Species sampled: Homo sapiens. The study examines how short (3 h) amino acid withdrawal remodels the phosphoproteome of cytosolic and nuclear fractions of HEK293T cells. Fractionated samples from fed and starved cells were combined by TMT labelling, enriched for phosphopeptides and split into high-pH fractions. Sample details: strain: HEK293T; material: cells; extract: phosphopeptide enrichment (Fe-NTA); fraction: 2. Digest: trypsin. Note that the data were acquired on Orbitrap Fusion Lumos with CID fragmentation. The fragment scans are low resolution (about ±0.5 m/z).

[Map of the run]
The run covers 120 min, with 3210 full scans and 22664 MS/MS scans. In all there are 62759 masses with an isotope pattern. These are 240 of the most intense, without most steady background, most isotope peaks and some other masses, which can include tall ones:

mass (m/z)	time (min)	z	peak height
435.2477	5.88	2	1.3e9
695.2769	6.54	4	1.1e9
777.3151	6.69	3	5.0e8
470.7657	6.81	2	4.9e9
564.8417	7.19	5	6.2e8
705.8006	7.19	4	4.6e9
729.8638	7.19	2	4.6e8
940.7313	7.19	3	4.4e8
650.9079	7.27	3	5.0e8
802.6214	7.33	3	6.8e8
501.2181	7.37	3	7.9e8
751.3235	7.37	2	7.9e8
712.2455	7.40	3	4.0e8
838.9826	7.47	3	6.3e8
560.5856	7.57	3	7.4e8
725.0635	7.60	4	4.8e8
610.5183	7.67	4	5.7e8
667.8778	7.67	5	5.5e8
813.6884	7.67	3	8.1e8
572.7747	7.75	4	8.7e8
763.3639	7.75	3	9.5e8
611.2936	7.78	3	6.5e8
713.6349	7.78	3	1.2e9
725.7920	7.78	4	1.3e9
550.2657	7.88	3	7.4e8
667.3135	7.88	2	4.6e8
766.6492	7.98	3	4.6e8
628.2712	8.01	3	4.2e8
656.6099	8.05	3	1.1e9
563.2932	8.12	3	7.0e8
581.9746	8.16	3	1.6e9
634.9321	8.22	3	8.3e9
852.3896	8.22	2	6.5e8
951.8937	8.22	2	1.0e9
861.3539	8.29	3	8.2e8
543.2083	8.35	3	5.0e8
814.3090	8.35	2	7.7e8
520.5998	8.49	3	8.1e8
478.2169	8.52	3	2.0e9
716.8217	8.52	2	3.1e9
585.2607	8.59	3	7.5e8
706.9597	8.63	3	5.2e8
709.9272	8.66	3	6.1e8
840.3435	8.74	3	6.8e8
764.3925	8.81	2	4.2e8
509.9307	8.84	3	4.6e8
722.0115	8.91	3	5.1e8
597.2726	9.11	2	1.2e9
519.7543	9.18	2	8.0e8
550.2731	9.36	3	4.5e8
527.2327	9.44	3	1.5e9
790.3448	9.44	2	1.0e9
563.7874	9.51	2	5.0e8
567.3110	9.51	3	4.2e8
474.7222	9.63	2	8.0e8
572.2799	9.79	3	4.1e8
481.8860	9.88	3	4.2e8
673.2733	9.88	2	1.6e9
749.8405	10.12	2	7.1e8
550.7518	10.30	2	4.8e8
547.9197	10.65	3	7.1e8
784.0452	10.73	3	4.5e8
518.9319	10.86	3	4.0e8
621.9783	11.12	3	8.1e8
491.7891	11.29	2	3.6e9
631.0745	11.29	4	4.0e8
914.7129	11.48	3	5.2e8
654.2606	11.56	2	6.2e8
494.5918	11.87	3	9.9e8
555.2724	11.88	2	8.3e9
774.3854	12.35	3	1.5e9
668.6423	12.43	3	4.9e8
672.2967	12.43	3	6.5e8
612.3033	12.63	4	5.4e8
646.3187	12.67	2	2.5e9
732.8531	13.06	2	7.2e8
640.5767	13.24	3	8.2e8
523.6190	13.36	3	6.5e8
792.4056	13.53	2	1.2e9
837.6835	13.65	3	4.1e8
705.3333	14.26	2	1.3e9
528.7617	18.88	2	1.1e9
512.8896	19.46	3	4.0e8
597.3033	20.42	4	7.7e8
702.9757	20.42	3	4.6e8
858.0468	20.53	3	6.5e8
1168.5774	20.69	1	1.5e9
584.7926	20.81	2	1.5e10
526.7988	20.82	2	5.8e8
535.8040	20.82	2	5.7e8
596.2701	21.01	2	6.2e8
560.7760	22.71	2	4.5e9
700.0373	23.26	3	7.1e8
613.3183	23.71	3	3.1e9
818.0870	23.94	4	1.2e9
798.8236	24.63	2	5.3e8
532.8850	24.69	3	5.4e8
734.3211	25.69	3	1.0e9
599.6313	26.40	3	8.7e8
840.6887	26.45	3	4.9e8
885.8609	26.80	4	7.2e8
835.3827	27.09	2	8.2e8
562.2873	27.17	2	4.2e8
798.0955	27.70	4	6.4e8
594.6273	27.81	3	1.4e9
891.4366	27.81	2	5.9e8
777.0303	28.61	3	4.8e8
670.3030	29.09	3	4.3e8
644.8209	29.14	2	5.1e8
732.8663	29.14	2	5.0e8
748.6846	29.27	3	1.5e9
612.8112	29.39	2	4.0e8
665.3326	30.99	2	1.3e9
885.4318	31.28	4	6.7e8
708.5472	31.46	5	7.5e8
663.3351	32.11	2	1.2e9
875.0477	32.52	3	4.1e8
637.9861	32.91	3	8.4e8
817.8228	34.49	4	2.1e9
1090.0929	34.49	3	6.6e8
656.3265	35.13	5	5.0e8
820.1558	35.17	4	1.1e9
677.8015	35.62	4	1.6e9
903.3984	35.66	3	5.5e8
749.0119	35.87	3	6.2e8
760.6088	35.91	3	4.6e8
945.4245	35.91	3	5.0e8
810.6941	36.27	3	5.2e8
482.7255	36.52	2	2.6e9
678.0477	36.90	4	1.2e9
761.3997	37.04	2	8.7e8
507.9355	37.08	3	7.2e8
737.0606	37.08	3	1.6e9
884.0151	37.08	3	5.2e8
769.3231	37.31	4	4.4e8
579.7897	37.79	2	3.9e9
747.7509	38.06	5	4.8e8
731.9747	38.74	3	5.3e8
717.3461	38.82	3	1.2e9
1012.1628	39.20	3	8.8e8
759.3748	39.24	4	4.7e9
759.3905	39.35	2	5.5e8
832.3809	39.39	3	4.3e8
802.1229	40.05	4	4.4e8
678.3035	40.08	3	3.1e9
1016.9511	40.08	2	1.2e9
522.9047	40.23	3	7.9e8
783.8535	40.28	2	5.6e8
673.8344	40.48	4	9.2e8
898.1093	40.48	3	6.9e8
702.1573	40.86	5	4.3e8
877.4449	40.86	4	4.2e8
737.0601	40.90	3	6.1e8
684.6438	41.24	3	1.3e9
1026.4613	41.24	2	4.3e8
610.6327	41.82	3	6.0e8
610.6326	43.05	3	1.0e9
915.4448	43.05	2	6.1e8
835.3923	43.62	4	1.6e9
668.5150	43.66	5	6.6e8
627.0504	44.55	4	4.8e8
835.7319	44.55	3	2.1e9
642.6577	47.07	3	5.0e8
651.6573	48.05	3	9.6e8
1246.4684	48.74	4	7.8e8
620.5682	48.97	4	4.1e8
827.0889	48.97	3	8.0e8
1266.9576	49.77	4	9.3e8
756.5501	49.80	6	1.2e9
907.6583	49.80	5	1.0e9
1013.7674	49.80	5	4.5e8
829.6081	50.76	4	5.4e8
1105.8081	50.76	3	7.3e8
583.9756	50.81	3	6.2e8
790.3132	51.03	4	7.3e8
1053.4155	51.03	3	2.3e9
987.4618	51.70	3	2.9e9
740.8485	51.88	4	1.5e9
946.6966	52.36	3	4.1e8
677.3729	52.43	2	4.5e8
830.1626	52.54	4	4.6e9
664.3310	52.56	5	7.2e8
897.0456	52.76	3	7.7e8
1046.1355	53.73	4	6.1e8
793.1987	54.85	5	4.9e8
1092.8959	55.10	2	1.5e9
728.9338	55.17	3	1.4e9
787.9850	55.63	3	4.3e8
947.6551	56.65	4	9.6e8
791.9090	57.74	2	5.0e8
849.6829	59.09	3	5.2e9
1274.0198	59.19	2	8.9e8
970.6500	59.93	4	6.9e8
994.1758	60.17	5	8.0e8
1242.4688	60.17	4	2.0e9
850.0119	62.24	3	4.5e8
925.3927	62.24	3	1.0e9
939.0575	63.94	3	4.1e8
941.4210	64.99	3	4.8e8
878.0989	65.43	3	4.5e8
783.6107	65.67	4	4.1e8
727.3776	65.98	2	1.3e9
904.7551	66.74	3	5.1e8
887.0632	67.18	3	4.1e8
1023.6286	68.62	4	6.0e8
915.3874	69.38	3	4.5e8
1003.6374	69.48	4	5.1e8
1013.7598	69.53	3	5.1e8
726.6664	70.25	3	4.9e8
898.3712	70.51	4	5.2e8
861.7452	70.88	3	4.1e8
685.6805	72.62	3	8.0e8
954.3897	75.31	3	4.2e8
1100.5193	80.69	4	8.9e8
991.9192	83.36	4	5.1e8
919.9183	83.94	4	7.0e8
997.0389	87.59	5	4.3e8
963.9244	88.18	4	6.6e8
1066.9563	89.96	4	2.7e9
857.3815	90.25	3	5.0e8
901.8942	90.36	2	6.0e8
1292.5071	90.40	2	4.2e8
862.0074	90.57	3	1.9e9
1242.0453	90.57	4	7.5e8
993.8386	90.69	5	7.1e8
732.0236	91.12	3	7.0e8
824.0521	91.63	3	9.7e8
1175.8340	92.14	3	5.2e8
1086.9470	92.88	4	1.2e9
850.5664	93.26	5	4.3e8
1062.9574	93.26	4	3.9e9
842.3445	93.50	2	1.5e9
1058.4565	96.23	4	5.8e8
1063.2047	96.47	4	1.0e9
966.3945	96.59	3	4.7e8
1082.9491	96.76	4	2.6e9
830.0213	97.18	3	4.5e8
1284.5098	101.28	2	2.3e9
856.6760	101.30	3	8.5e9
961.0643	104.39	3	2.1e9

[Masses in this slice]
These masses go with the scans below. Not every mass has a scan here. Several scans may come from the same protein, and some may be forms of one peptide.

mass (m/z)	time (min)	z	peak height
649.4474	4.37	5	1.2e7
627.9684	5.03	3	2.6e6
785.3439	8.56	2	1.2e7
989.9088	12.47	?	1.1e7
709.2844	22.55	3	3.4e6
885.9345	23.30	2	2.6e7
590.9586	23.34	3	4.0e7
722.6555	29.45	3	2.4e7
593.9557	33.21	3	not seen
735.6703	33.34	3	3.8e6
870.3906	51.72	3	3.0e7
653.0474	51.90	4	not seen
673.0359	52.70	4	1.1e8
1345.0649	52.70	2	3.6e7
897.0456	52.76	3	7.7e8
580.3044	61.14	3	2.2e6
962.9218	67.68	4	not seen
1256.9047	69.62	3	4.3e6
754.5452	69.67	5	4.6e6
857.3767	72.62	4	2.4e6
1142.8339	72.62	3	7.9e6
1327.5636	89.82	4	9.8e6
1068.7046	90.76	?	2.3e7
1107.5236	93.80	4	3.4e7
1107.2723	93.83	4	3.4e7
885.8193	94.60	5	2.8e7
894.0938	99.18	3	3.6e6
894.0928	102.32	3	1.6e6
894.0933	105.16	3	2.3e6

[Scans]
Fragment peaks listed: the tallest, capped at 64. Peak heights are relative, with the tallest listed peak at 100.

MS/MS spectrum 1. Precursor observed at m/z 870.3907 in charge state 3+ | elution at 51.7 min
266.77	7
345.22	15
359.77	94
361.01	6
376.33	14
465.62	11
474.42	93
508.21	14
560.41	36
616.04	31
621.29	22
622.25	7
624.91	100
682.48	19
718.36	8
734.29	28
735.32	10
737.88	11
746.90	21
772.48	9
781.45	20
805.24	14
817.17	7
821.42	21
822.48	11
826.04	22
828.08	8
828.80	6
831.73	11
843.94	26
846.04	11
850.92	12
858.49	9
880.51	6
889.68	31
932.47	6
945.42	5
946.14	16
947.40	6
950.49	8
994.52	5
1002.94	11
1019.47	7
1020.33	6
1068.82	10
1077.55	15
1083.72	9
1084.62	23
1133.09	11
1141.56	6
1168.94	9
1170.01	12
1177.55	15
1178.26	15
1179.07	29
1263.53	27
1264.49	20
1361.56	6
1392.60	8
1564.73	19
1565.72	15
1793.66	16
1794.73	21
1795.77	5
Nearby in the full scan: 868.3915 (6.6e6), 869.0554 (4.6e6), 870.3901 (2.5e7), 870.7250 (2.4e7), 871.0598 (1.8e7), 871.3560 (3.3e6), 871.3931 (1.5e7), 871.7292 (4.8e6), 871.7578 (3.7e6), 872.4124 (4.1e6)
Identified fragments: 266.77 is y2^2+ | 345.22 is b1 | 359.77 is y4^2+ | 376.33 is y1 | 474.42 is y6^2+ | 508.21 is b2 | 560.41 is y8^2+ | 616.04 is y9-18^2+ | 621.29 is b3 | 622.25 is b3 isotope | 624.91 is y9^2+ | 682.48 is y10^2+ | 718.36 is y4 | 734.29 is b4 | 735.32 is b4 isotope | 737.88 is y11-18^2+ | 746.90 is y11^2+ | 781.45 is y12-98^2+ | 821.42 is b5 | 822.48 is b5 isotope | 831.73 is b12^2+ | 846.04 is y13-98^2+ | 889.68 is y14-98^2+ | 932.47 is b6-18 | 946.14 is y15-98^2+ or b14^2+ | 947.40 is y6 | 950.49 is b6 | 1019.47 is b7-98 | 1068.82 is b17-98^2+ | 1133.09 is y17^2+ | 1263.53 is b9-98 | 1264.49 is b9-98 isotope | 1361.56 is b9 | 1392.60 is b10-98 | 1564.73 is b12-98 | 1565.72 is b12-98 isotope | 1793.66 is b14-98 | 1794.73 is b14-98 isotope
Best hit: [TMT6plex]-DYLLSES[Phospho]EDEGDNDGERK[TMT6plex]
Reliability: secure, 99%
Not ruled out: none in contention

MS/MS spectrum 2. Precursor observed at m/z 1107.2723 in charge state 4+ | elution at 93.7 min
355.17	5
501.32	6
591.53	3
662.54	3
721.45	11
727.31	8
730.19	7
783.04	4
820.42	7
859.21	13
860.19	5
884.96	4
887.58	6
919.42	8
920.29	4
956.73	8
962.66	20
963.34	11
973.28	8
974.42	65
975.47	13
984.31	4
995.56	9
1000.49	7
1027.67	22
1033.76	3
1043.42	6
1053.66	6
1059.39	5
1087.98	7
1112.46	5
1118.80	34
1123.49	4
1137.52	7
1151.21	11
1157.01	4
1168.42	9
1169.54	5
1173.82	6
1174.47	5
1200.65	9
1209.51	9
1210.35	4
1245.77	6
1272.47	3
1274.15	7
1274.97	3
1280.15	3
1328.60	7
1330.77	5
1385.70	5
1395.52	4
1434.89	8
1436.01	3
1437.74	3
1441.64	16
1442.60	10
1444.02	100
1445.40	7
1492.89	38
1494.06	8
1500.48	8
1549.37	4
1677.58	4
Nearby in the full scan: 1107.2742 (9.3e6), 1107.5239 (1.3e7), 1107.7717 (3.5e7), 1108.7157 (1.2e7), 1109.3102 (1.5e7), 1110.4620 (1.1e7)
Identified fragments: 501.32 is b3 | 721.45 is b11^2+ | 727.31 is y12^2+ | 730.19 is b5 | 820.42 is y14^2+ | 859.21 is b6 | 860.19 is b6 isotope | 884.96 is y15^2+ | 919.42 is y16-98^2+ | 963.34 is y25^3+ | 974.42 is b7 | 975.47 is b7 isotope | 995.56 is y26^3+ | 1027.67 is y18-98^2+ | 1087.98 is b18^2+ | 1137.52 is b19^2+ | 1151.21 is y30^3+ | 1168.42 is y10 | 1169.54 is y10 isotope | 1200.65 is b9 | 1209.51 is y22-98^2+ | 1245.77 is b21^2+ | 1274.15 is y23-98^2+ | 1280.15 is b22-98^2+ | 1328.60 is b10 | 1330.77 is y24-98^2+ | 1437.74 is b25-98^2+ | 1441.64 is b11 | 1442.60 is b11 isotope | 1444.02 is y25^2+ | 1492.89 is y26^2+ | 1500.48 is y27-98^2+ | 1549.37 is y27^2+
Best hit: [TMT6plex]-EAATQEDPEQLPELEAHGVSES[Phospho]EGEERPVAEEEILLR at M+1
Reliability: probable, 85%
Not ruled out: [TMT6plex]-EAATQEDPEQLPELEAHGVS[Phospho]ESEGEERPVAEEEILLR at M+1 [outside chance, 10%]

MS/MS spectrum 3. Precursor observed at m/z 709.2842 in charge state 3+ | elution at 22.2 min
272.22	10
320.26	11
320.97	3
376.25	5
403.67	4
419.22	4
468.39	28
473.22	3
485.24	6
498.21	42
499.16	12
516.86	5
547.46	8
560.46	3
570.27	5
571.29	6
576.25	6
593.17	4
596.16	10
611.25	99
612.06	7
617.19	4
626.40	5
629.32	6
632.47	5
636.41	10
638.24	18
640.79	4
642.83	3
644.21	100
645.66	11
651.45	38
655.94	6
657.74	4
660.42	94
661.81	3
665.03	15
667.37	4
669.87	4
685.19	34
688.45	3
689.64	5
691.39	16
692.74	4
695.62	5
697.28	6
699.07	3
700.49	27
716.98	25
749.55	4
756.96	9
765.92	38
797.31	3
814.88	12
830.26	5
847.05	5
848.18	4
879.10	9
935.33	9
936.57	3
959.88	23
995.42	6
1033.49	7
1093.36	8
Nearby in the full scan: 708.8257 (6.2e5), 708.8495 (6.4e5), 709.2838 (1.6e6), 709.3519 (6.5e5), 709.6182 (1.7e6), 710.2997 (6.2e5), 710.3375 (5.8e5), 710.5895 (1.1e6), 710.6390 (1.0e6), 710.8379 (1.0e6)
Identified fragments: 272.22 is y2 | 320.26 is b4-98^2+ | 403.67 is b5-98^2+ | 468.39 is b6-98^2+ | 498.21 is y4 | 499.16 is y4 isotope | 516.86 is b7-98^2+ | 547.46 is y9^2+ | 596.16 is y5-17 or a3 | 657.74 is b9-98^2+ | 697.28 is y6-17 | 765.92 is b11-98^2+ | 879.10 is b13-98^2+ | 935.33 is b6-98 | 995.42 is y9-98 | 1033.49 is b6 | 1093.36 is y9
Best hit: [TMT6plex]-RAS[Phospho]IS[Phospho]EPS[Phospho]DTDPEPR
Reliability: favoured, 80%
Not ruled out: [TMT6plex]-RAS[Phospho]IS[Phospho]EPSDT[Phospho]DPEPR [outside chance, 10%]

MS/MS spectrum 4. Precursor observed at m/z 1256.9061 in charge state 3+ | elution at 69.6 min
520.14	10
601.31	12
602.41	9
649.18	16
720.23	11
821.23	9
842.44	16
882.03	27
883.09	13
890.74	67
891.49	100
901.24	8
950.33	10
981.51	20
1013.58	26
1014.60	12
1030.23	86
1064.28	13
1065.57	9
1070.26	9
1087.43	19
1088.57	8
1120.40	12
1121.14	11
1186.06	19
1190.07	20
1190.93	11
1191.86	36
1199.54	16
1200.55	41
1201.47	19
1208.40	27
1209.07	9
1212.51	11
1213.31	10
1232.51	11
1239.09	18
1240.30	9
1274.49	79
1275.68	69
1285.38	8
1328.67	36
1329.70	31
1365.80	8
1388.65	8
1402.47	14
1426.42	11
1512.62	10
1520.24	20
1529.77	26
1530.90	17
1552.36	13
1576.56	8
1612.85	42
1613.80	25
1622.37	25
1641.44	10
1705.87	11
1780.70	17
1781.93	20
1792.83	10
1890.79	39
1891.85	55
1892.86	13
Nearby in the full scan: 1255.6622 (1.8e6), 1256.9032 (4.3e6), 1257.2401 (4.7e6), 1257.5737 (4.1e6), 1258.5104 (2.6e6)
Identified fragments: 520.14 is y4 | 649.18 is y5 | 720.23 is y6 | 821.23 is y7 | 842.44 is y15^2+ | 882.03 is y16-18^2+ | 890.74 is y16^2+ | 950.33 is y8 | 981.51 is y17^2+ | 1030.23 is y18^2+ | 1064.28 is y9 | 1087.43 is b9 | 1088.57 is b9 isotope | 1120.40 is y19^2+ | 1199.54 is b21-98^2+ | 1200.55 is b10 | 1201.47 is b10 isotope | 1239.09 is b21-18^2+ | 1274.49 is y11 | 1275.68 is y11 isotope | 1285.38 is y22^2+ | 1328.67 is b11 | 1329.70 is b11 isotope | 1402.47 is y12 | 1512.62 is b13-17 | 1529.77 is b13 | 1530.90 is b13 isotope | 1612.85 is b14-98 | 1613.80 is b14-98 isotope | 1780.70 is y16 | 1890.79 is b16-98 | 1891.85 is b16-98 isotope
Best hit: [TMT6plex]-APVSSTESVIQSNT[Phospho]PT[Phospho]PPPSQPLNETAEEESR
Reliability: probable, 85%
Not ruled out: [TMT6plex]-APVSSTESVIQS[Phospho]NTPT[Phospho]PPPSQPLNETAEEESR [outside chance, 10%]

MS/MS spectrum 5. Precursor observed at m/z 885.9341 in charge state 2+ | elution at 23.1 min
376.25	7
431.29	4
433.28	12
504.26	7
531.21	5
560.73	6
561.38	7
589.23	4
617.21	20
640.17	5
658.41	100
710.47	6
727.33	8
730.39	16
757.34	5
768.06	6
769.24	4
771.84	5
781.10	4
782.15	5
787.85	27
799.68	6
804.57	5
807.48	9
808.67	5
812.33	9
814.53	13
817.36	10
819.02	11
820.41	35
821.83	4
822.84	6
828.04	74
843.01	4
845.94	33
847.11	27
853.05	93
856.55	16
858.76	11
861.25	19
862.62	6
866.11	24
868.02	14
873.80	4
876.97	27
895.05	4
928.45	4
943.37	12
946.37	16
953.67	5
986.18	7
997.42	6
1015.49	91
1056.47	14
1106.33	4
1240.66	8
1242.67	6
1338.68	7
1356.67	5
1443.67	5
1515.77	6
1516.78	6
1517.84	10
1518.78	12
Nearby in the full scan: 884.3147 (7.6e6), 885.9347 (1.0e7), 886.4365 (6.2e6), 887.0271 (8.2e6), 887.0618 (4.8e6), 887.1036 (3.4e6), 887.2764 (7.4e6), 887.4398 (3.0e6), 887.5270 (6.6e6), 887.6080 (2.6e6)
Identified fragments: 376.25 is y1 | 431.29 is b2 | 433.28 is y2 | 504.26 is y3 | 561.38 is y4 | 589.23 is a4 | 617.21 is b4 | 658.41 is y5 | 727.33 is y6-98 | 730.39 is b5 | 817.36 is b6 | 856.55 is y7-98 | 876.97 is p-18^2+ | 928.45 is b7-18 | 943.37 is y8-98 | 946.37 is b7 | 1015.49 is b8-98 | 1056.47 is y9-98 | 1240.66 is b11-98 | 1242.67 is y11-98 | 1338.68 is b11 | 1356.67 is y12-98
Best hit: [TMT6plex]-SNGELSES[Phospho]PGAGK[TMT6plex]
Reliability: secure, 99%
Not ruled out: none in contention

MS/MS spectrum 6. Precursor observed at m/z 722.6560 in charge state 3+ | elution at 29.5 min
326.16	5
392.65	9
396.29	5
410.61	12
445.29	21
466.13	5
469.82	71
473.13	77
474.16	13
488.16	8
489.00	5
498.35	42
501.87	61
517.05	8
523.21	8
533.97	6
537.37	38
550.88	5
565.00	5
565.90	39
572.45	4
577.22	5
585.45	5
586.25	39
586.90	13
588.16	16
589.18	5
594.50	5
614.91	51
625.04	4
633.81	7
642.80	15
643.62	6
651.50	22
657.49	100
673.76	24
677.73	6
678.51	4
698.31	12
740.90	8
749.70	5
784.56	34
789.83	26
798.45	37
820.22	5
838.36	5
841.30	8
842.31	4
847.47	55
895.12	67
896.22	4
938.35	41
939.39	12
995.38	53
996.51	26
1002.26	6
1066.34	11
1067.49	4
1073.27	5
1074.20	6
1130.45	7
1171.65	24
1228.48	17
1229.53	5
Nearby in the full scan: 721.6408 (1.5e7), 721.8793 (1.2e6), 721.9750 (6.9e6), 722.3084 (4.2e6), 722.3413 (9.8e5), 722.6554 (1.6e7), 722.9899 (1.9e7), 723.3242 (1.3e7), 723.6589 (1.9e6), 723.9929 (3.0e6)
Identified fragments: 326.16 is b4-98^2+ | 392.65 is y7^2+ | 410.61 is b5^2+ | 445.29 is b6-98^2+ | 469.82 is y9^2+ | 473.13 is y4 | 474.16 is y4 isotope | 498.35 is y10^2+ | 501.87 is b7-98^2+ | 523.21 is b3-98 | 537.37 is b8-98^2+ | 565.90 is b9-98^2+ | 586.25 is b8^2+ | 588.16 is y5 | 589.18 is y5 isotope | 614.91 is b9^2+ | 642.80 is b11-98^2+ | 673.76 is y13^2+ | 740.90 is b13-98^2+ | 789.83 is b13^2+ | 798.45 is b14-98^2+ | 820.22 is b5 | 838.36 is b14-18^2+ | 841.30 is y8 | 842.31 is y8 isotope | 847.47 is b14^2+ | 938.35 is y9 | 995.38 is y10 | 1066.34 is y11 | 1067.49 is y11 isotope | 1130.45 is b9-98 | 1228.48 is b9 | 1229.53 is b9 isotope
Best hit: [TMT6plex]-SHS[Phospho]QAS[Phospho]LAGPGPVDPSNR
Reliability: uncertain, 60%
Not ruled out: [TMT6plex]-S[Phospho]HSQAS[Phospho]LAGPGPVDPSNR [uncertain, 40%]

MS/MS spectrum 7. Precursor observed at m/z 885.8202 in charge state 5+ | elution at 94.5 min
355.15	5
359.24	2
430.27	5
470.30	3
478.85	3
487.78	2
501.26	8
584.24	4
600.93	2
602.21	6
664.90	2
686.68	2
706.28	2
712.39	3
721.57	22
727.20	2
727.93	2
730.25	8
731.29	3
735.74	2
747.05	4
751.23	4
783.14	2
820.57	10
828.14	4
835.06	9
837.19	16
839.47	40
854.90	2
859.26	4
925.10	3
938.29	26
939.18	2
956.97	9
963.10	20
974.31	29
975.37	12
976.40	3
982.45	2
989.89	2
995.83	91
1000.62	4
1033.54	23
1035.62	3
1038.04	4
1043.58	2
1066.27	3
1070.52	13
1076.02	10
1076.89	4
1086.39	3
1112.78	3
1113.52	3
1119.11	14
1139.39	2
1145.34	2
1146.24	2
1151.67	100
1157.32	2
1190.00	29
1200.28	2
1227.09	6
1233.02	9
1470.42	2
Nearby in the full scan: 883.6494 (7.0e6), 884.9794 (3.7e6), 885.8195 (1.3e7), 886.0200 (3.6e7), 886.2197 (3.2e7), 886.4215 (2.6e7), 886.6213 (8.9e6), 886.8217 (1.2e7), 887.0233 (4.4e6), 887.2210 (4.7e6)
Identified fragments: 359.24 is b1 | 501.26 is b3 | 584.24 is b4-18 | 602.21 is b4 | 730.25 is b5 | 731.29 is b5 isotope | 820.57 is y14^2+ | 839.47 is y22^3+ | 859.26 is b6 | 963.10 is y25^3+ or y26-98^3+ | 974.31 is b7 | 975.37 is b7 isotope | 995.83 is y26^3+ | 1076.02 is y28^3+ | 1151.67 is b29^3+ or y30^3+
Best hit: [TMT6plex]-EAATQEDPEQLPELEAHGVS[Phospho]ESEGEERPVAEEEILLR
Reliability: uncertain, 50%
Not ruled out: [TMT6plex]-EAATQEDPEQLPELEAHGVSES[Phospho]EGEERPVAEEEILLR [uncertain, 50%]

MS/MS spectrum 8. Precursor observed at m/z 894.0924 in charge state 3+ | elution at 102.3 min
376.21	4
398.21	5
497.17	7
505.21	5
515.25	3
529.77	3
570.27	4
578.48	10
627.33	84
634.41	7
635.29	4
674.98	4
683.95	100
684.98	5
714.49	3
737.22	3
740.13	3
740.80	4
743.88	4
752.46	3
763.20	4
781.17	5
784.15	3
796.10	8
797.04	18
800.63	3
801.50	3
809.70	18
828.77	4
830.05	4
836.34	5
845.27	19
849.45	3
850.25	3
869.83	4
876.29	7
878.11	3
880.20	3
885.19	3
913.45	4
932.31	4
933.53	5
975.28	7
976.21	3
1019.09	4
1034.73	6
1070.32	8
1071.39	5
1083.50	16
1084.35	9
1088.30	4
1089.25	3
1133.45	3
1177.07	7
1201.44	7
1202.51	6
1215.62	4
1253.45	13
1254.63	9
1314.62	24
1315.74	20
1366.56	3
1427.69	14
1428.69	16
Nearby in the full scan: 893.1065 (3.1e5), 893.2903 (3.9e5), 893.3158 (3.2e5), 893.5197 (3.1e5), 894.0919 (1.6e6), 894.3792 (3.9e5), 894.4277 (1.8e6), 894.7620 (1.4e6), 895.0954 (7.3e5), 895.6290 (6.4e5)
Identified fragments: 376.21 is y1 | 497.17 is b5-18 | 505.21 is y2 | 515.25 is b5 | 529.77 is y7-98^2+ | 578.48 is y8-98^2+ or y7^2+ | 627.33 is y8^2+ | 634.41 is y3 | 635.29 is y3 isotope | 683.95 is y9^2+ | 714.49 is b13^2+ | 797.04 is y11^2+ | 1019.09 is y15^2+ | 1070.32 is b10-18 | 1083.50 is y16^2+ | 1201.44 is b11 | 1202.51 is b11 isotope | 1253.45 is y8 | 1254.63 is y8 isotope | 1314.62 is b12 | 1315.74 is b12 isotope | 1366.56 is y9 | 1427.69 is b13
Best hit: [Acetyl]-SAQSVEEDSILIIPT[Phospho]PDEEEK[TMT6plex]
Reliability: secure, 99%
Not ruled out: none in contention

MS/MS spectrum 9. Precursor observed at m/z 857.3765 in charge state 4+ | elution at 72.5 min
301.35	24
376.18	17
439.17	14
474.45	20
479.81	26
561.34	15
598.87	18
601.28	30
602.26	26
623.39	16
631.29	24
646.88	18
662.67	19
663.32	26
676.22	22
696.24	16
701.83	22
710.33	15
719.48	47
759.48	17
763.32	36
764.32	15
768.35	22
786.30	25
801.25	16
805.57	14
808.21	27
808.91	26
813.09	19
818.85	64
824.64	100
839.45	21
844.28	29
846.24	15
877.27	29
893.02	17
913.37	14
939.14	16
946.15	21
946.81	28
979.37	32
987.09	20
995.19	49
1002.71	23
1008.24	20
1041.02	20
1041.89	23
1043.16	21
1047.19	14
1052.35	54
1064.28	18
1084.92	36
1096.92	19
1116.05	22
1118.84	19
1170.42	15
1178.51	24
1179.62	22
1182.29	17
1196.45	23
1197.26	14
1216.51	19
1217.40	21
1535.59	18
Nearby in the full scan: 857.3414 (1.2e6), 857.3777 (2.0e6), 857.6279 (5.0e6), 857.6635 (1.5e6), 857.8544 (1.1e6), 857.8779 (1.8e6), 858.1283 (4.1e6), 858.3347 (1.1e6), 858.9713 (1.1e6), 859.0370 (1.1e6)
Identified fragments: 561.34 is y5 | 598.87 is y11^2+ | 676.22 is y6 | 719.48 is y13^2+ | 763.32 is y7 | 764.32 is y7 isotope | 939.14 is b14^2+ | 946.81 is y17^2+ or b15-98^2+ | 979.37 is y9 | 995.19 is b15^2+ | 1052.35 is b16^2+ | 1064.28 is b7 | 1116.05 is b17^2+ or y20-18^2+ | 1178.51 is b8 | 1179.62 is b8 isotope | 1182.29 is y21^2+ | 1196.45 is y11 | 1197.26 is y11 isotope | 1217.40 is y22^2+ | 1535.59 is b11
Best hit: [TMT6plex]-QEQS[Phospho]PNANNDQPEDLIQGC[Carbamidomethyl]SESDSSVLR
Reliability: probable, 90%
Not ruled out: none in contention

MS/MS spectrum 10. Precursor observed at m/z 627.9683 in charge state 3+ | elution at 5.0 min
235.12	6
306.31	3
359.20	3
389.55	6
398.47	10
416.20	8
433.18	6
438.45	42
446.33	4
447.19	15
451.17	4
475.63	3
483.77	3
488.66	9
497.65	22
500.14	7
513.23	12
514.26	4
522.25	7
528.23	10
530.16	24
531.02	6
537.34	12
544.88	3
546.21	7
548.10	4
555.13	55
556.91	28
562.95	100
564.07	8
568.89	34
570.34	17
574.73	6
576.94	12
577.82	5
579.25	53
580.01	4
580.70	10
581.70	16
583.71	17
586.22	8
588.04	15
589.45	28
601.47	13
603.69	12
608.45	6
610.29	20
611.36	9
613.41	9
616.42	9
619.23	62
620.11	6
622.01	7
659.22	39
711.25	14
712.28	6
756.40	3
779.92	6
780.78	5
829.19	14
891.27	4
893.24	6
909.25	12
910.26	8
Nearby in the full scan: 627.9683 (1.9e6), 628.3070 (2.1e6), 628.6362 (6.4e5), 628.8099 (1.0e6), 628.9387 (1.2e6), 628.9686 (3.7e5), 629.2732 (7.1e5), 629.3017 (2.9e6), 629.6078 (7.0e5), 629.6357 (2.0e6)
Identified fragments: 306.31 is b3-98^2+ | 359.20 is y3 | 398.47 is b5-98^2+ | 416.20 is y4 | 446.33 is y9-98^2+ | 513.23 is y5 | 514.26 is y5 isotope | 537.34 is b7-98^2+ or b13-98^3+ | 586.22 is b7^2+ or b8-98^2+ | 711.25 is y7 | 712.28 is y7 isotope
Best hit: [TMT6plex]-RRS[Phospho]PSPT[Phospho]PTPGPSR
Reliability: uncertain, 60%
Not ruled out: [TMT6plex]-RRS[Phospho]PS[Phospho]PTPTPGPSR [outside chance, 25%]; [TMT6plex]-RRSPS[Phospho]PT[Phospho]PTPGPSR [outside chance, 10%]

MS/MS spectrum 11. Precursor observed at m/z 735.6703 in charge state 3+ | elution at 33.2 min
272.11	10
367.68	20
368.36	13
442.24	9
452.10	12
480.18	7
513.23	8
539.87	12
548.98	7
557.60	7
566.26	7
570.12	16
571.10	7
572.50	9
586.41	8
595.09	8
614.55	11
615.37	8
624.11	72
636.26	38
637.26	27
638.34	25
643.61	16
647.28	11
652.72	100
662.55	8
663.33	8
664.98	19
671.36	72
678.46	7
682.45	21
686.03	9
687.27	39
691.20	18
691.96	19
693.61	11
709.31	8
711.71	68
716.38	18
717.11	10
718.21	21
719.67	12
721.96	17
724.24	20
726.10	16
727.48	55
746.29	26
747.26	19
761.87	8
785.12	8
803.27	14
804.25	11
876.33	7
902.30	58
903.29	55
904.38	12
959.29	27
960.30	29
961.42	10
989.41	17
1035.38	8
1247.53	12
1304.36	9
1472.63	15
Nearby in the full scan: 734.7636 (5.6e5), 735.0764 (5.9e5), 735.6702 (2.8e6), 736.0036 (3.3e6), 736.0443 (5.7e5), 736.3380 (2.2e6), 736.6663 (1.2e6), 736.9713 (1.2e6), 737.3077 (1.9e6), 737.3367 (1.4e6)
Identified fragments: 272.11 is y2 | 367.68 is y6^2+ | 442.24 is y4-98 | 480.18 is b9^2+ | 539.87 is y4 | 557.60 is b11^2+ | 566.26 is y11-18^2+ | 614.55 is b13^2+ or y12-18^2+ | 624.11 is y12^2+ | 636.26 is y6-98 | 647.28 is b5 | 652.72 is y13^2+ or y14-98^2+ | 671.36 is b14^2+ | 717.11 is y6-17 | 718.21 is a6 | 727.48 is b15-18^2+ | 746.29 is b6 | 803.27 is b7 | 902.30 is b8 | 959.29 is b9 | 960.30 is y8-18 | 961.42 is y8-18 isotope | 1035.38 is y9
Best hit: [TMT6plex]-SSEGGVGVGPGGGDEPPTS[Phospho]PR
Reliability: probable, 85%
Not ruled out: [TMT6plex]-SSEGGVGVGPGGGDEPPT[Phospho]SPR [outside chance, 15%]

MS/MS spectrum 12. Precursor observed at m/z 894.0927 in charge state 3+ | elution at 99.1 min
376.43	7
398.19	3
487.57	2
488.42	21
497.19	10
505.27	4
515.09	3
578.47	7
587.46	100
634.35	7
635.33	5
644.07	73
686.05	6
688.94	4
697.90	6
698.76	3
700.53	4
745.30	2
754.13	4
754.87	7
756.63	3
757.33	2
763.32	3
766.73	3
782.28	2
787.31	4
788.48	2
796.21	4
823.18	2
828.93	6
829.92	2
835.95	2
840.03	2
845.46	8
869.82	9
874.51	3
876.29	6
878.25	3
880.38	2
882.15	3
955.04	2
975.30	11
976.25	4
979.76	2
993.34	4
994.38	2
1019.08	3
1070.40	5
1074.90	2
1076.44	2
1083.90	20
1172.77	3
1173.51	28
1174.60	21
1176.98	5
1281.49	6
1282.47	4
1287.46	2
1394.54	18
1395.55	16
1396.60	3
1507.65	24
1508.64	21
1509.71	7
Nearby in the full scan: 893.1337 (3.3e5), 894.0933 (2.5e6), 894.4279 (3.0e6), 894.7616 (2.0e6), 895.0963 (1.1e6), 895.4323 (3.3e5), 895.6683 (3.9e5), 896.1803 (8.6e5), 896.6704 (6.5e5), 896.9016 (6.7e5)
Identified fragments: 398.19 is b4-18 | 488.42 is y6^2+ | 497.19 is b5-18 | 505.27 is y2 | 587.46 is y8^2+ | 634.35 is y3 | 644.07 is y9^2+ or b6 | 697.90 is b12^2+ | 700.53 is y10^2+ | 763.32 is y4 | 975.30 is y6 or b18-98^2+ | 1019.08 is y15^2+ | 1070.40 is b10-98 | 1076.44 is y7 | 1083.90 is y16^2+ or y17-98^2+ | 1173.51 is y8 | 1174.60 is y8 isotope | 1281.49 is b11 | 1282.47 is b11 isotope | 1394.54 is b12 | 1395.55 is b12 isotope | 1507.65 is b13 | 1508.64 is b13 isotope
Best hit: [Acetyl]-SAQSVEEDS[Phospho]ILIIPTPDEEEK[TMT6plex]
Reliability: uncertain, 50%
Not ruled out: [Acetyl]-SAQS[Phospho]VEEDSILIIPTPDEEEK[TMT6plex] [outside chance, 35%]; [Acetyl]-S[Phospho]AQSVEEDSILIIPTPDEEEK[TMT6plex] [outside chance, 15%]

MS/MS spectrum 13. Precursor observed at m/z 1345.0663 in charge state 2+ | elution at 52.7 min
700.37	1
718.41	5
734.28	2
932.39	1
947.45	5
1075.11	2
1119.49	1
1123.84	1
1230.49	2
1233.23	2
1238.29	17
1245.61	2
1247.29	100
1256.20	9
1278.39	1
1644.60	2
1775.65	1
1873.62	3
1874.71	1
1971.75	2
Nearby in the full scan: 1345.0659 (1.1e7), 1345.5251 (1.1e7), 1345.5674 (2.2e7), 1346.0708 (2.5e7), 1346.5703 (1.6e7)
Identified fragments: 700.37 is y4-18 | 718.41 is y4 | 932.39 is b6-98 | 947.45 is y6 | 1119.49 is y8 | 1230.49 is y9-18 | 1644.60 is b12-98 | 1873.62 is b14-98 | 1874.71 is b14-98 isotope
Best hit: [TMT6plex]-DYLLS[Phospho]ES[Phospho]EDEGDNDGERK[TMT6plex]
Reliability: probable, 90%
Not ruled out: none in contention

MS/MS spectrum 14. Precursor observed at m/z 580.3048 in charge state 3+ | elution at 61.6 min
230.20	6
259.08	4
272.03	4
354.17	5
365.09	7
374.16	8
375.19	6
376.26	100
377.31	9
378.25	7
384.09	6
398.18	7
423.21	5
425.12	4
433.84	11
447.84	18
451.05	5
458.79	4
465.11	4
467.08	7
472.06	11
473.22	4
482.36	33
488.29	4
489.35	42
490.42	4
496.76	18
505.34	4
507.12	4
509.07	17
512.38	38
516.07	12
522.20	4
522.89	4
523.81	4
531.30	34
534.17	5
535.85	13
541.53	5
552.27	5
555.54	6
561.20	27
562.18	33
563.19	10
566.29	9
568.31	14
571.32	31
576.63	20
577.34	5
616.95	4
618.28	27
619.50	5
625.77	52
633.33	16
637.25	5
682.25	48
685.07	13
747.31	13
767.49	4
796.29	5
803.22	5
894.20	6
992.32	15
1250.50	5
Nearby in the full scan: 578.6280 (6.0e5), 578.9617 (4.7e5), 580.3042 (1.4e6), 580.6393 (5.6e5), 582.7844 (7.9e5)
Identified fragments: 374.16 is y4^2+ | 376.26 is y1 | 377.31 is y1 isotope | 489.35 is y2 | 490.42 is y2 isotope | 496.76 is b8^2+ | 552.27 is b9-18^2+ | 561.20 is b9^2+ | 618.28 is y3 | 625.77 is b10^2+ | 682.25 is b11^2+ | 747.31 is y4 | 992.32 is b8 | 1250.50 is b10
Best hit: [TMT6plex]-SSSDTSTPEELK[TMT6plex]
Reliability: favoured, 80%
Not ruled out: none in contention

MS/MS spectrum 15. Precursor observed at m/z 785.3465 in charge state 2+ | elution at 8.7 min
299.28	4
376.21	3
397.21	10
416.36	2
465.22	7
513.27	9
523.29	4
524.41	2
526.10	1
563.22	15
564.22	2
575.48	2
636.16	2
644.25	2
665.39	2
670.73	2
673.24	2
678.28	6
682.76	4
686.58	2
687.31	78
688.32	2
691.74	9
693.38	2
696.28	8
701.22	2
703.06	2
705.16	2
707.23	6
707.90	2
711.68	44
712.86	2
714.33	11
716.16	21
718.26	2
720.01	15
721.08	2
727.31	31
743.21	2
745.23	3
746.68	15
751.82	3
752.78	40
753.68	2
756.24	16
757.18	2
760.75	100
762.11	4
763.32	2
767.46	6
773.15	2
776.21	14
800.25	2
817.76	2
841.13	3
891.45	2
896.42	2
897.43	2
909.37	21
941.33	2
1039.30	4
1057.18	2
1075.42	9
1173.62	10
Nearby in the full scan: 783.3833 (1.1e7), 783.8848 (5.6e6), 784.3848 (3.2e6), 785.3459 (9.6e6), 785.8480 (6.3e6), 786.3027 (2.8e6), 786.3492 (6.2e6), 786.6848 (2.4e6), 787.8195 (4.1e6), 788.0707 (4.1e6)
Identified fragments: 397.21 is b1 | 513.27 is y5 | 563.22 is b3-98 | 564.22 is b3-98 isotope | 711.68 is y7 | 712.86 is y7 isotope | 776.21 is p-18^2+ | 891.45 is y9-18 | 909.37 is y9 | 1039.30 is b7-18 | 1075.42 is y11-98 | 1173.62 is y11
Best hit: [TMT6plex]-S[Phospho]PS[Phospho]PTPTPGPSR
Reliability: probable, 85%
Not ruled out: none in contention

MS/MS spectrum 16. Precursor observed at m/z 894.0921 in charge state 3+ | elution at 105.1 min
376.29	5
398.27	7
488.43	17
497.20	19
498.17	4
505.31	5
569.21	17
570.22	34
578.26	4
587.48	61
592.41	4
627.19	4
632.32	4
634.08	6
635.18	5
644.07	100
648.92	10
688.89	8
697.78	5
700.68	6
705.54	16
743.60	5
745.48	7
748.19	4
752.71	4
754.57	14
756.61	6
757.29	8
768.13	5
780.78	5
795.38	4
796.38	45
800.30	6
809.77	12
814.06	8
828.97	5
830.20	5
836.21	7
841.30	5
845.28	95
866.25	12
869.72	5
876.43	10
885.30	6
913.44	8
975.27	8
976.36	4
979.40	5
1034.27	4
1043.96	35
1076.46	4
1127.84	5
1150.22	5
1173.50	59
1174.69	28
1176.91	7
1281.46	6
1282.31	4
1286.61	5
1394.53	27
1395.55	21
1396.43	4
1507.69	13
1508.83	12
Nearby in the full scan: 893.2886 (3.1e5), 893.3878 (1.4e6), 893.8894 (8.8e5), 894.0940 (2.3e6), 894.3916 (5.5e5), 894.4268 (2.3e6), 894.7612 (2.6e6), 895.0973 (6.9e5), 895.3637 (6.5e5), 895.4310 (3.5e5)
Identified fragments: 376.29 is y1 | 488.43 is y6^2+ | 497.20 is b5-98 | 498.17 is b5-98 isotope | 505.31 is y2 | 587.48 is y8^2+ | 592.41 is b11-98^2+ | 632.32 is b11-18^2+ | 644.07 is y9^2+ | 648.92 is b12-98^2+ | 688.89 is b12-18^2+ | 697.78 is b12^2+ | 705.54 is b13-98^2+ | 754.57 is b13^2+ | 836.21 is b7-17 | 975.27 is y6 | 976.36 is y6 isotope | 1043.96 is y16^2+ | 1076.46 is y7 | 1173.50 is y8 | 1174.69 is y8 isotope | 1281.46 is b11 | 1282.31 is b11 isotope | 1286.61 is y9 | 1394.53 is b12 | 1395.55 is b12 isotope | 1507.69 is b13 | 1508.83 is b13 isotope
Best hit: [Acetyl]-SAQS[Phospho]VEEDSILIIPTPDEEEK[TMT6plex]
Reliability: uncertain, 50%
Not ruled out: [Acetyl]-S[Phospho]AQSVEEDSILIIPTPDEEEK[TMT6plex] [outside chance, 25%]; [Acetyl]-SAQSVEEDS[Phospho]ILIIPTPDEEEK[TMT6plex] [outside chance, 20%]

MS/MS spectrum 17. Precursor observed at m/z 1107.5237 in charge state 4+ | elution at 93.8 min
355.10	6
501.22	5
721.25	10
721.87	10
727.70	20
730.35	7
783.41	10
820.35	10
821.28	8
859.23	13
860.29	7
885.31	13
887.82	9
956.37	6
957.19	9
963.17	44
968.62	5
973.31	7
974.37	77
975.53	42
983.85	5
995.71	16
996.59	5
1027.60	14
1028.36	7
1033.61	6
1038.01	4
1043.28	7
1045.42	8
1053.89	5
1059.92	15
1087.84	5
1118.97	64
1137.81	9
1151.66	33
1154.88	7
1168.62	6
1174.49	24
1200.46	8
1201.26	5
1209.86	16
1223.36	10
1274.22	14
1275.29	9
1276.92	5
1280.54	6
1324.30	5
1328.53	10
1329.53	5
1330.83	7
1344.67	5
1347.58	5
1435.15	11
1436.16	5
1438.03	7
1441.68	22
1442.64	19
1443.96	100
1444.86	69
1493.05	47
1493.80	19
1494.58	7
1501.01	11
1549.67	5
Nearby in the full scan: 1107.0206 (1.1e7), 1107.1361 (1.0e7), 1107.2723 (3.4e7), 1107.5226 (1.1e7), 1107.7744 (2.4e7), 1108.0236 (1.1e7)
Identified fragments: 501.22 is b3 | 721.25 is b11^2+ | 727.70 is y12^2+ | 730.35 is b5 | 820.35 is y14^2+ | 859.23 is b6 | 860.29 is b6 isotope | 956.37 is b7-18 | 963.17 is y25^3+ | 968.62 is y16^2+ | 974.37 is b7 | 975.53 is b7 isotope | 983.85 is y17-98^2+ | 995.71 is y26^3+ | 1053.89 is b27-98^3+ | 1059.92 is b17^2+ | 1087.84 is b18^2+ | 1118.97 is y29^3+ or b28^3+ | 1137.81 is b19^2+ | 1168.62 is y10 | 1174.49 is y21-98^2+ | 1200.46 is b9 | 1209.86 is y22-98^2+ | 1223.36 is y21^2+ | 1274.22 is y23-98^2+ | 1280.54 is b22-98^2+ | 1328.53 is b10 | 1329.53 is b10 isotope | 1330.83 is y24-98^2+ | 1344.67 is b23-98^2+ | 1435.15 is y25-18^2+ | 1438.03 is b25-98^2+ | 1441.68 is b11 | 1442.64 is b11 isotope | 1443.96 is y25^2+ | 1493.05 is y26^2+
Best hit: [TMT6plex]-EAATQEDPEQLPELEAHGVSES[Phospho]EGEERPVAEEEILLR at M+2
Reliability: favoured, 80%
Not ruled out: [TMT6plex]-EAATQEDPEQLPELEAHGVS[Phospho]ESEGEERPVAEEEILLR at M+2 [outside chance, 20%]

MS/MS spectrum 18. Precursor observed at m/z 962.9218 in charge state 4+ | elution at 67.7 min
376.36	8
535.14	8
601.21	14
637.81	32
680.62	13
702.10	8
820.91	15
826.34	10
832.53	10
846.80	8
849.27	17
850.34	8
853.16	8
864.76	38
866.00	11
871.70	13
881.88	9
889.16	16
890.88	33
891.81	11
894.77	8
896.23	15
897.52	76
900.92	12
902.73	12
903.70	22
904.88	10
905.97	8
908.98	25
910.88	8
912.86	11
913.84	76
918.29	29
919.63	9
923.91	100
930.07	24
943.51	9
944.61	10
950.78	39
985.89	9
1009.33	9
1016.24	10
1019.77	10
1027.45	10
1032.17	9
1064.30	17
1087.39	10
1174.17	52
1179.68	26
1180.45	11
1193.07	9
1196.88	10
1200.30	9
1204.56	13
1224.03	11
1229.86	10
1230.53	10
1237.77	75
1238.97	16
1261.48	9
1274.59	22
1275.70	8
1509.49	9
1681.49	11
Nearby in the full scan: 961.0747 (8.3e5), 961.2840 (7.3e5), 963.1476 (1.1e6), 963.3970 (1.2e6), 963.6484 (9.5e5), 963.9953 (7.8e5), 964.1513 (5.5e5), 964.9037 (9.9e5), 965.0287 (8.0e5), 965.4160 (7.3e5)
Identified fragments: 637.81 is y11^2+ | 702.10 is y12^2+ or y6-18 | 881.88 is y16-18^2+ | 890.88 is y16^2+ | 985.89 is b16-98^2+ | 1064.30 is y9 | 1224.03 is b20^2+ | 1274.59 is y11 | 1275.70 is y11 isotope
Best hit: [TMT6plex]-APVS[Phospho]STES[Phospho]VIQSNTPT[Phospho]PPPSQPLNETAEEESR
Reliability: outside chance, 5%
Not ruled out: [TMT6plex]-APVS[Phospho]S[Phospho]TESVIQSNTPT[Phospho]PPPSQPLNETAEEESR [outside chance, 5%]; [TMT6plex]-APVSSTESVIQS[Phospho]NT[Phospho]PT[Phospho]PPPSQPLNETAEEESR [outside chance, 5%]; [TMT6plex]-APVSS[Phospho]TES[Phospho]VIQSNTPT[Phospho]PPPSQPLNETAEEESR [outside chance, 5%]

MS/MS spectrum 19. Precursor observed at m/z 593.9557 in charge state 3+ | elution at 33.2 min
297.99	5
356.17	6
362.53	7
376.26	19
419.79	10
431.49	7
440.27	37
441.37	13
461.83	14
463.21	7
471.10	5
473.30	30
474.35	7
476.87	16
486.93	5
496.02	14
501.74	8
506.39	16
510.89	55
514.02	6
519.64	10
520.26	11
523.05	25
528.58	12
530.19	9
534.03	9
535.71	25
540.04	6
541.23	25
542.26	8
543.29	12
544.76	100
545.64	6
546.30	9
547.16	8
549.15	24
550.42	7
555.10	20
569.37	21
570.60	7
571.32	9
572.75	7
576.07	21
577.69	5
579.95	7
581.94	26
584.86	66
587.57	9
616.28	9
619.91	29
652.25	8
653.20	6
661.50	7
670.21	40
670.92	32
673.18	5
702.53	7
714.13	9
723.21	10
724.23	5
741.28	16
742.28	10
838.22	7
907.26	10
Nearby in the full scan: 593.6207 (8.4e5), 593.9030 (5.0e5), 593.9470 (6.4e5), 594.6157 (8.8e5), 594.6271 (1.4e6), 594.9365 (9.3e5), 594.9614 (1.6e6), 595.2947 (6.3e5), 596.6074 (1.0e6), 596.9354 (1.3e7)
Identified fragments: 440.27 is y4 | 441.37 is y4 isotope | 506.39 is b8-98^2+ | 510.89 is b7-18^2+ | 519.64 is b7^2+ | 535.71 is y10^2+ | 541.23 is y5 | 542.26 is y5 isotope | 546.30 is b8-18^2+ | 555.10 is b8^2+ | 587.57 is p-18^3+ | 619.91 is b9^2+ | 652.25 is y6-18 | 670.21 is y6 or b10^2+ | 741.28 is y7 | 838.22 is b5 | 907.26 is b6-18
Best hit: [TMT6plex]-SNT[Phospho]PESIAETPPAR at M+1
Reliability: probable, 85%
Not ruled out: [TMT6plex]-S[Phospho]NTPESIAETPPAR at M+1 [outside chance, 10%]

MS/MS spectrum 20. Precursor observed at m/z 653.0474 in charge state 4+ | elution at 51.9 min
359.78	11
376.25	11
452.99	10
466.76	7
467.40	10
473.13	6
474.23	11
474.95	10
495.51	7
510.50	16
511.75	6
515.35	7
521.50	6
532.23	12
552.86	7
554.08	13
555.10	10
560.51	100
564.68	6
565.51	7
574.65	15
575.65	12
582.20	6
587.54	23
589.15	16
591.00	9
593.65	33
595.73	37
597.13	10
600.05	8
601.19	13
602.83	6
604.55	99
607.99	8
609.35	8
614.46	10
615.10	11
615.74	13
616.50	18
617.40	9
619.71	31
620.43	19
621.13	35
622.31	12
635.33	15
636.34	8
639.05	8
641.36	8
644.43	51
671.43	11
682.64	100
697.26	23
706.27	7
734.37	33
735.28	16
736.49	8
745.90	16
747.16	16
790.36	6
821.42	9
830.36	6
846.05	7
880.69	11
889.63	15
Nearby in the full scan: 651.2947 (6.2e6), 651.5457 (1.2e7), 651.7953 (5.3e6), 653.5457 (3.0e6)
The same neutral mass as scan 1, at another charge and at about the same time. Recurring here: that scan's b3, b4, b5, y1, y8^2+, y10^2+ and y11^2+.
Identified fragments: 376.25 is y1 | 515.35 is y2-17 | 532.23 is y2 | 560.51 is y8^2+ | 621.13 is b3 | 622.31 is b3 isotope | 682.64 is y10^2+ | 734.37 is b4 | 735.28 is b4 isotope | 745.90 is b10^2+ | 747.16 is y11^2+ | 821.42 is b5 | 830.36 is y12^2+ | 846.05 is y13-98^2+
Best hit: [TMT6plex]-DYLLSES[Phospho]EDEGDNDGERK[TMT6plex]
Reliability: uncertain, 50%
Not ruled out: [TMT6plex]-DYLLS[Phospho]ESEDEGDNDGERK[TMT6plex] [uncertain, 45%]

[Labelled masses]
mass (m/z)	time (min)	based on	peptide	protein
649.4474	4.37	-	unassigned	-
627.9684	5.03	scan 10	[TMT6plex]-RRS[Phospho]PSPT[Phospho]PTPGPSR (site uncertain)	CENPA
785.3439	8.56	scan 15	[TMT6plex]-S[Phospho]PS[Phospho]PTPTPGPSR	CENPA
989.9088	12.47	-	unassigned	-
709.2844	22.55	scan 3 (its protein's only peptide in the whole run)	[TMT6plex]-RAS[Phospho]IS[Phospho]EPS[Phospho]DTDPEPR (site uncertain)	STK11IP (rests on one peptide)
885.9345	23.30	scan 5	[TMT6plex]-SNGELSES[Phospho]PGAGK[TMT6plex]	BPTF
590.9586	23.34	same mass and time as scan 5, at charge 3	[TMT6plex]-SNGELSES[Phospho]PGAGK[TMT6plex]	BPTF
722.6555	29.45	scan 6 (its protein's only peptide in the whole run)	[TMT6plex]-SHS[Phospho]QAS[Phospho]LAGPGPVDPSNR (site uncertain)	CGN (rests on one peptide)
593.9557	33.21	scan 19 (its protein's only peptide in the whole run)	[TMT6plex]-SNT[Phospho]PESIAETPPAR at M+1 (site uncertain)	IRS2 (rests on one peptide)
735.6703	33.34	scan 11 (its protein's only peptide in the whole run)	[TMT6plex]-SSEGGVGVGPGGGDEPPTS[Phospho]PR (site uncertain)	IRS2 (rests on one peptide)
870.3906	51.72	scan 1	[TMT6plex]-DYLLSES[Phospho]EDEGDNDGERK[TMT6plex]	UTP14A
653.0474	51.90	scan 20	[TMT6plex]-DYLLSES[Phospho]EDEGDNDGERK[TMT6plex] (site uncertain)	UTP14A
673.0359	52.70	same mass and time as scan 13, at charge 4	[TMT6plex]-DYLLS[Phospho]ES[Phospho]EDEGDNDGERK[TMT6plex]	UTP14A
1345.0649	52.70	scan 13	[TMT6plex]-DYLLS[Phospho]ES[Phospho]EDEGDNDGERK[TMT6plex]	UTP14A
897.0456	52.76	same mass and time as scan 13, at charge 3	[TMT6plex]-DYLLS[Phospho]ES[Phospho]EDEGDNDGERK[TMT6plex]	UTP14A
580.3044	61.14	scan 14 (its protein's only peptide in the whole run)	[TMT6plex]-SSSDTSTPEELK[TMT6plex] (uncertain)	BTBD8, if the peptide is right (rests on one peptide)
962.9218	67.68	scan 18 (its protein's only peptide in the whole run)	[TMT6plex]-APVS[Phospho]STES[Phospho]VIQSNTPT[Phospho]PPPSQPLNETAEEESR (only a guess)	EML4, if the peptide is right (rests on one peptide)
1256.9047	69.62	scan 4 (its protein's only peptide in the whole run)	[TMT6plex]-APVSSTESVIQSNT[Phospho]PT[Phospho]PPPSQPLNETAEEESR (site uncertain)	EML4 (rests on one peptide)
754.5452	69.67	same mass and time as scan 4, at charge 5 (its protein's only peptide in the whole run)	[TMT6plex]-APVSSTESVIQSNT[Phospho]PT[Phospho]PPPSQPLNETAEEESR (site uncertain)	EML4 (rests on one peptide)
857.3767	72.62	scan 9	[TMT6plex]-QEQS[Phospho]PNANNDQPEDLIQGC[Carbamidomethyl]SESDSSVLR	BPTF
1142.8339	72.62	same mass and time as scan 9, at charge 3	[TMT6plex]-QEQS[Phospho]PNANNDQPEDLIQGC[Carbamidomethyl]SESDSSVLR	BPTF
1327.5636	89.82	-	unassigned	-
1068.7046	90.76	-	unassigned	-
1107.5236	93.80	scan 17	[TMT6plex]-EAATQEDPEQLPELEAHGVSES[Phospho]EGEERPVAEEEILLR at M+2 (site uncertain)	UTP14A
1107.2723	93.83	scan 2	[TMT6plex]-EAATQEDPEQLPELEAHGVSES[Phospho]EGEERPVAEEEILLR at M+1 (site uncertain)	UTP14A
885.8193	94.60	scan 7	[TMT6plex]-EAATQEDPEQLPELEAHGVS[Phospho]ESEGEERPVAEEEILLR (site uncertain)	UTP14A
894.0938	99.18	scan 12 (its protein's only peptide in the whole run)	[Acetyl]-SAQSVEEDS[Phospho]ILIIPTPDEEEK[TMT6plex] (site uncertain)	ZNF24 (rests on one peptide)
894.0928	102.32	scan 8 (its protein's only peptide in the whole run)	[Acetyl]-SAQSVEEDSILIIPT[Phospho]PDEEEK[TMT6plex]	ZNF24 (rests on one peptide)
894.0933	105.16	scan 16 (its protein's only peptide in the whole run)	[Acetyl]-SAQS[Phospho]VEEDSILIIPTPDEEEK[TMT6plex] (site uncertain)	ZNF24 (rests on one peptide)

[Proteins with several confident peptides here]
- Scans 1, 2, 7, 13, 17 and 20: 2 peptides of U3 small nucleolar RNA-associated protein 14 homolog A (UTP14A, Q9BVJ6). These scans cover residues 25-42 and 386-422 of its 771 residues.
- Scans 5 and 9: 2 peptides of Nucleosome-remodeling factor subunit BPTF (BPTF, Q12830). These scans cover residues 756-768 and 1248-1275 of its 3046 residues.
- Scans 10 and 15: 2 peptides of Histone H3-like centromeric protein A (CENPA, P49450). These scans cover residues 15-28 of its 140 residues.
- Scans 11 and 19: 2 peptides of Insulin receptor substrate 2 (IRS2, Q9Y4H2). These scans cover residues 518-531 and 1185-1205 of its 1338 residues.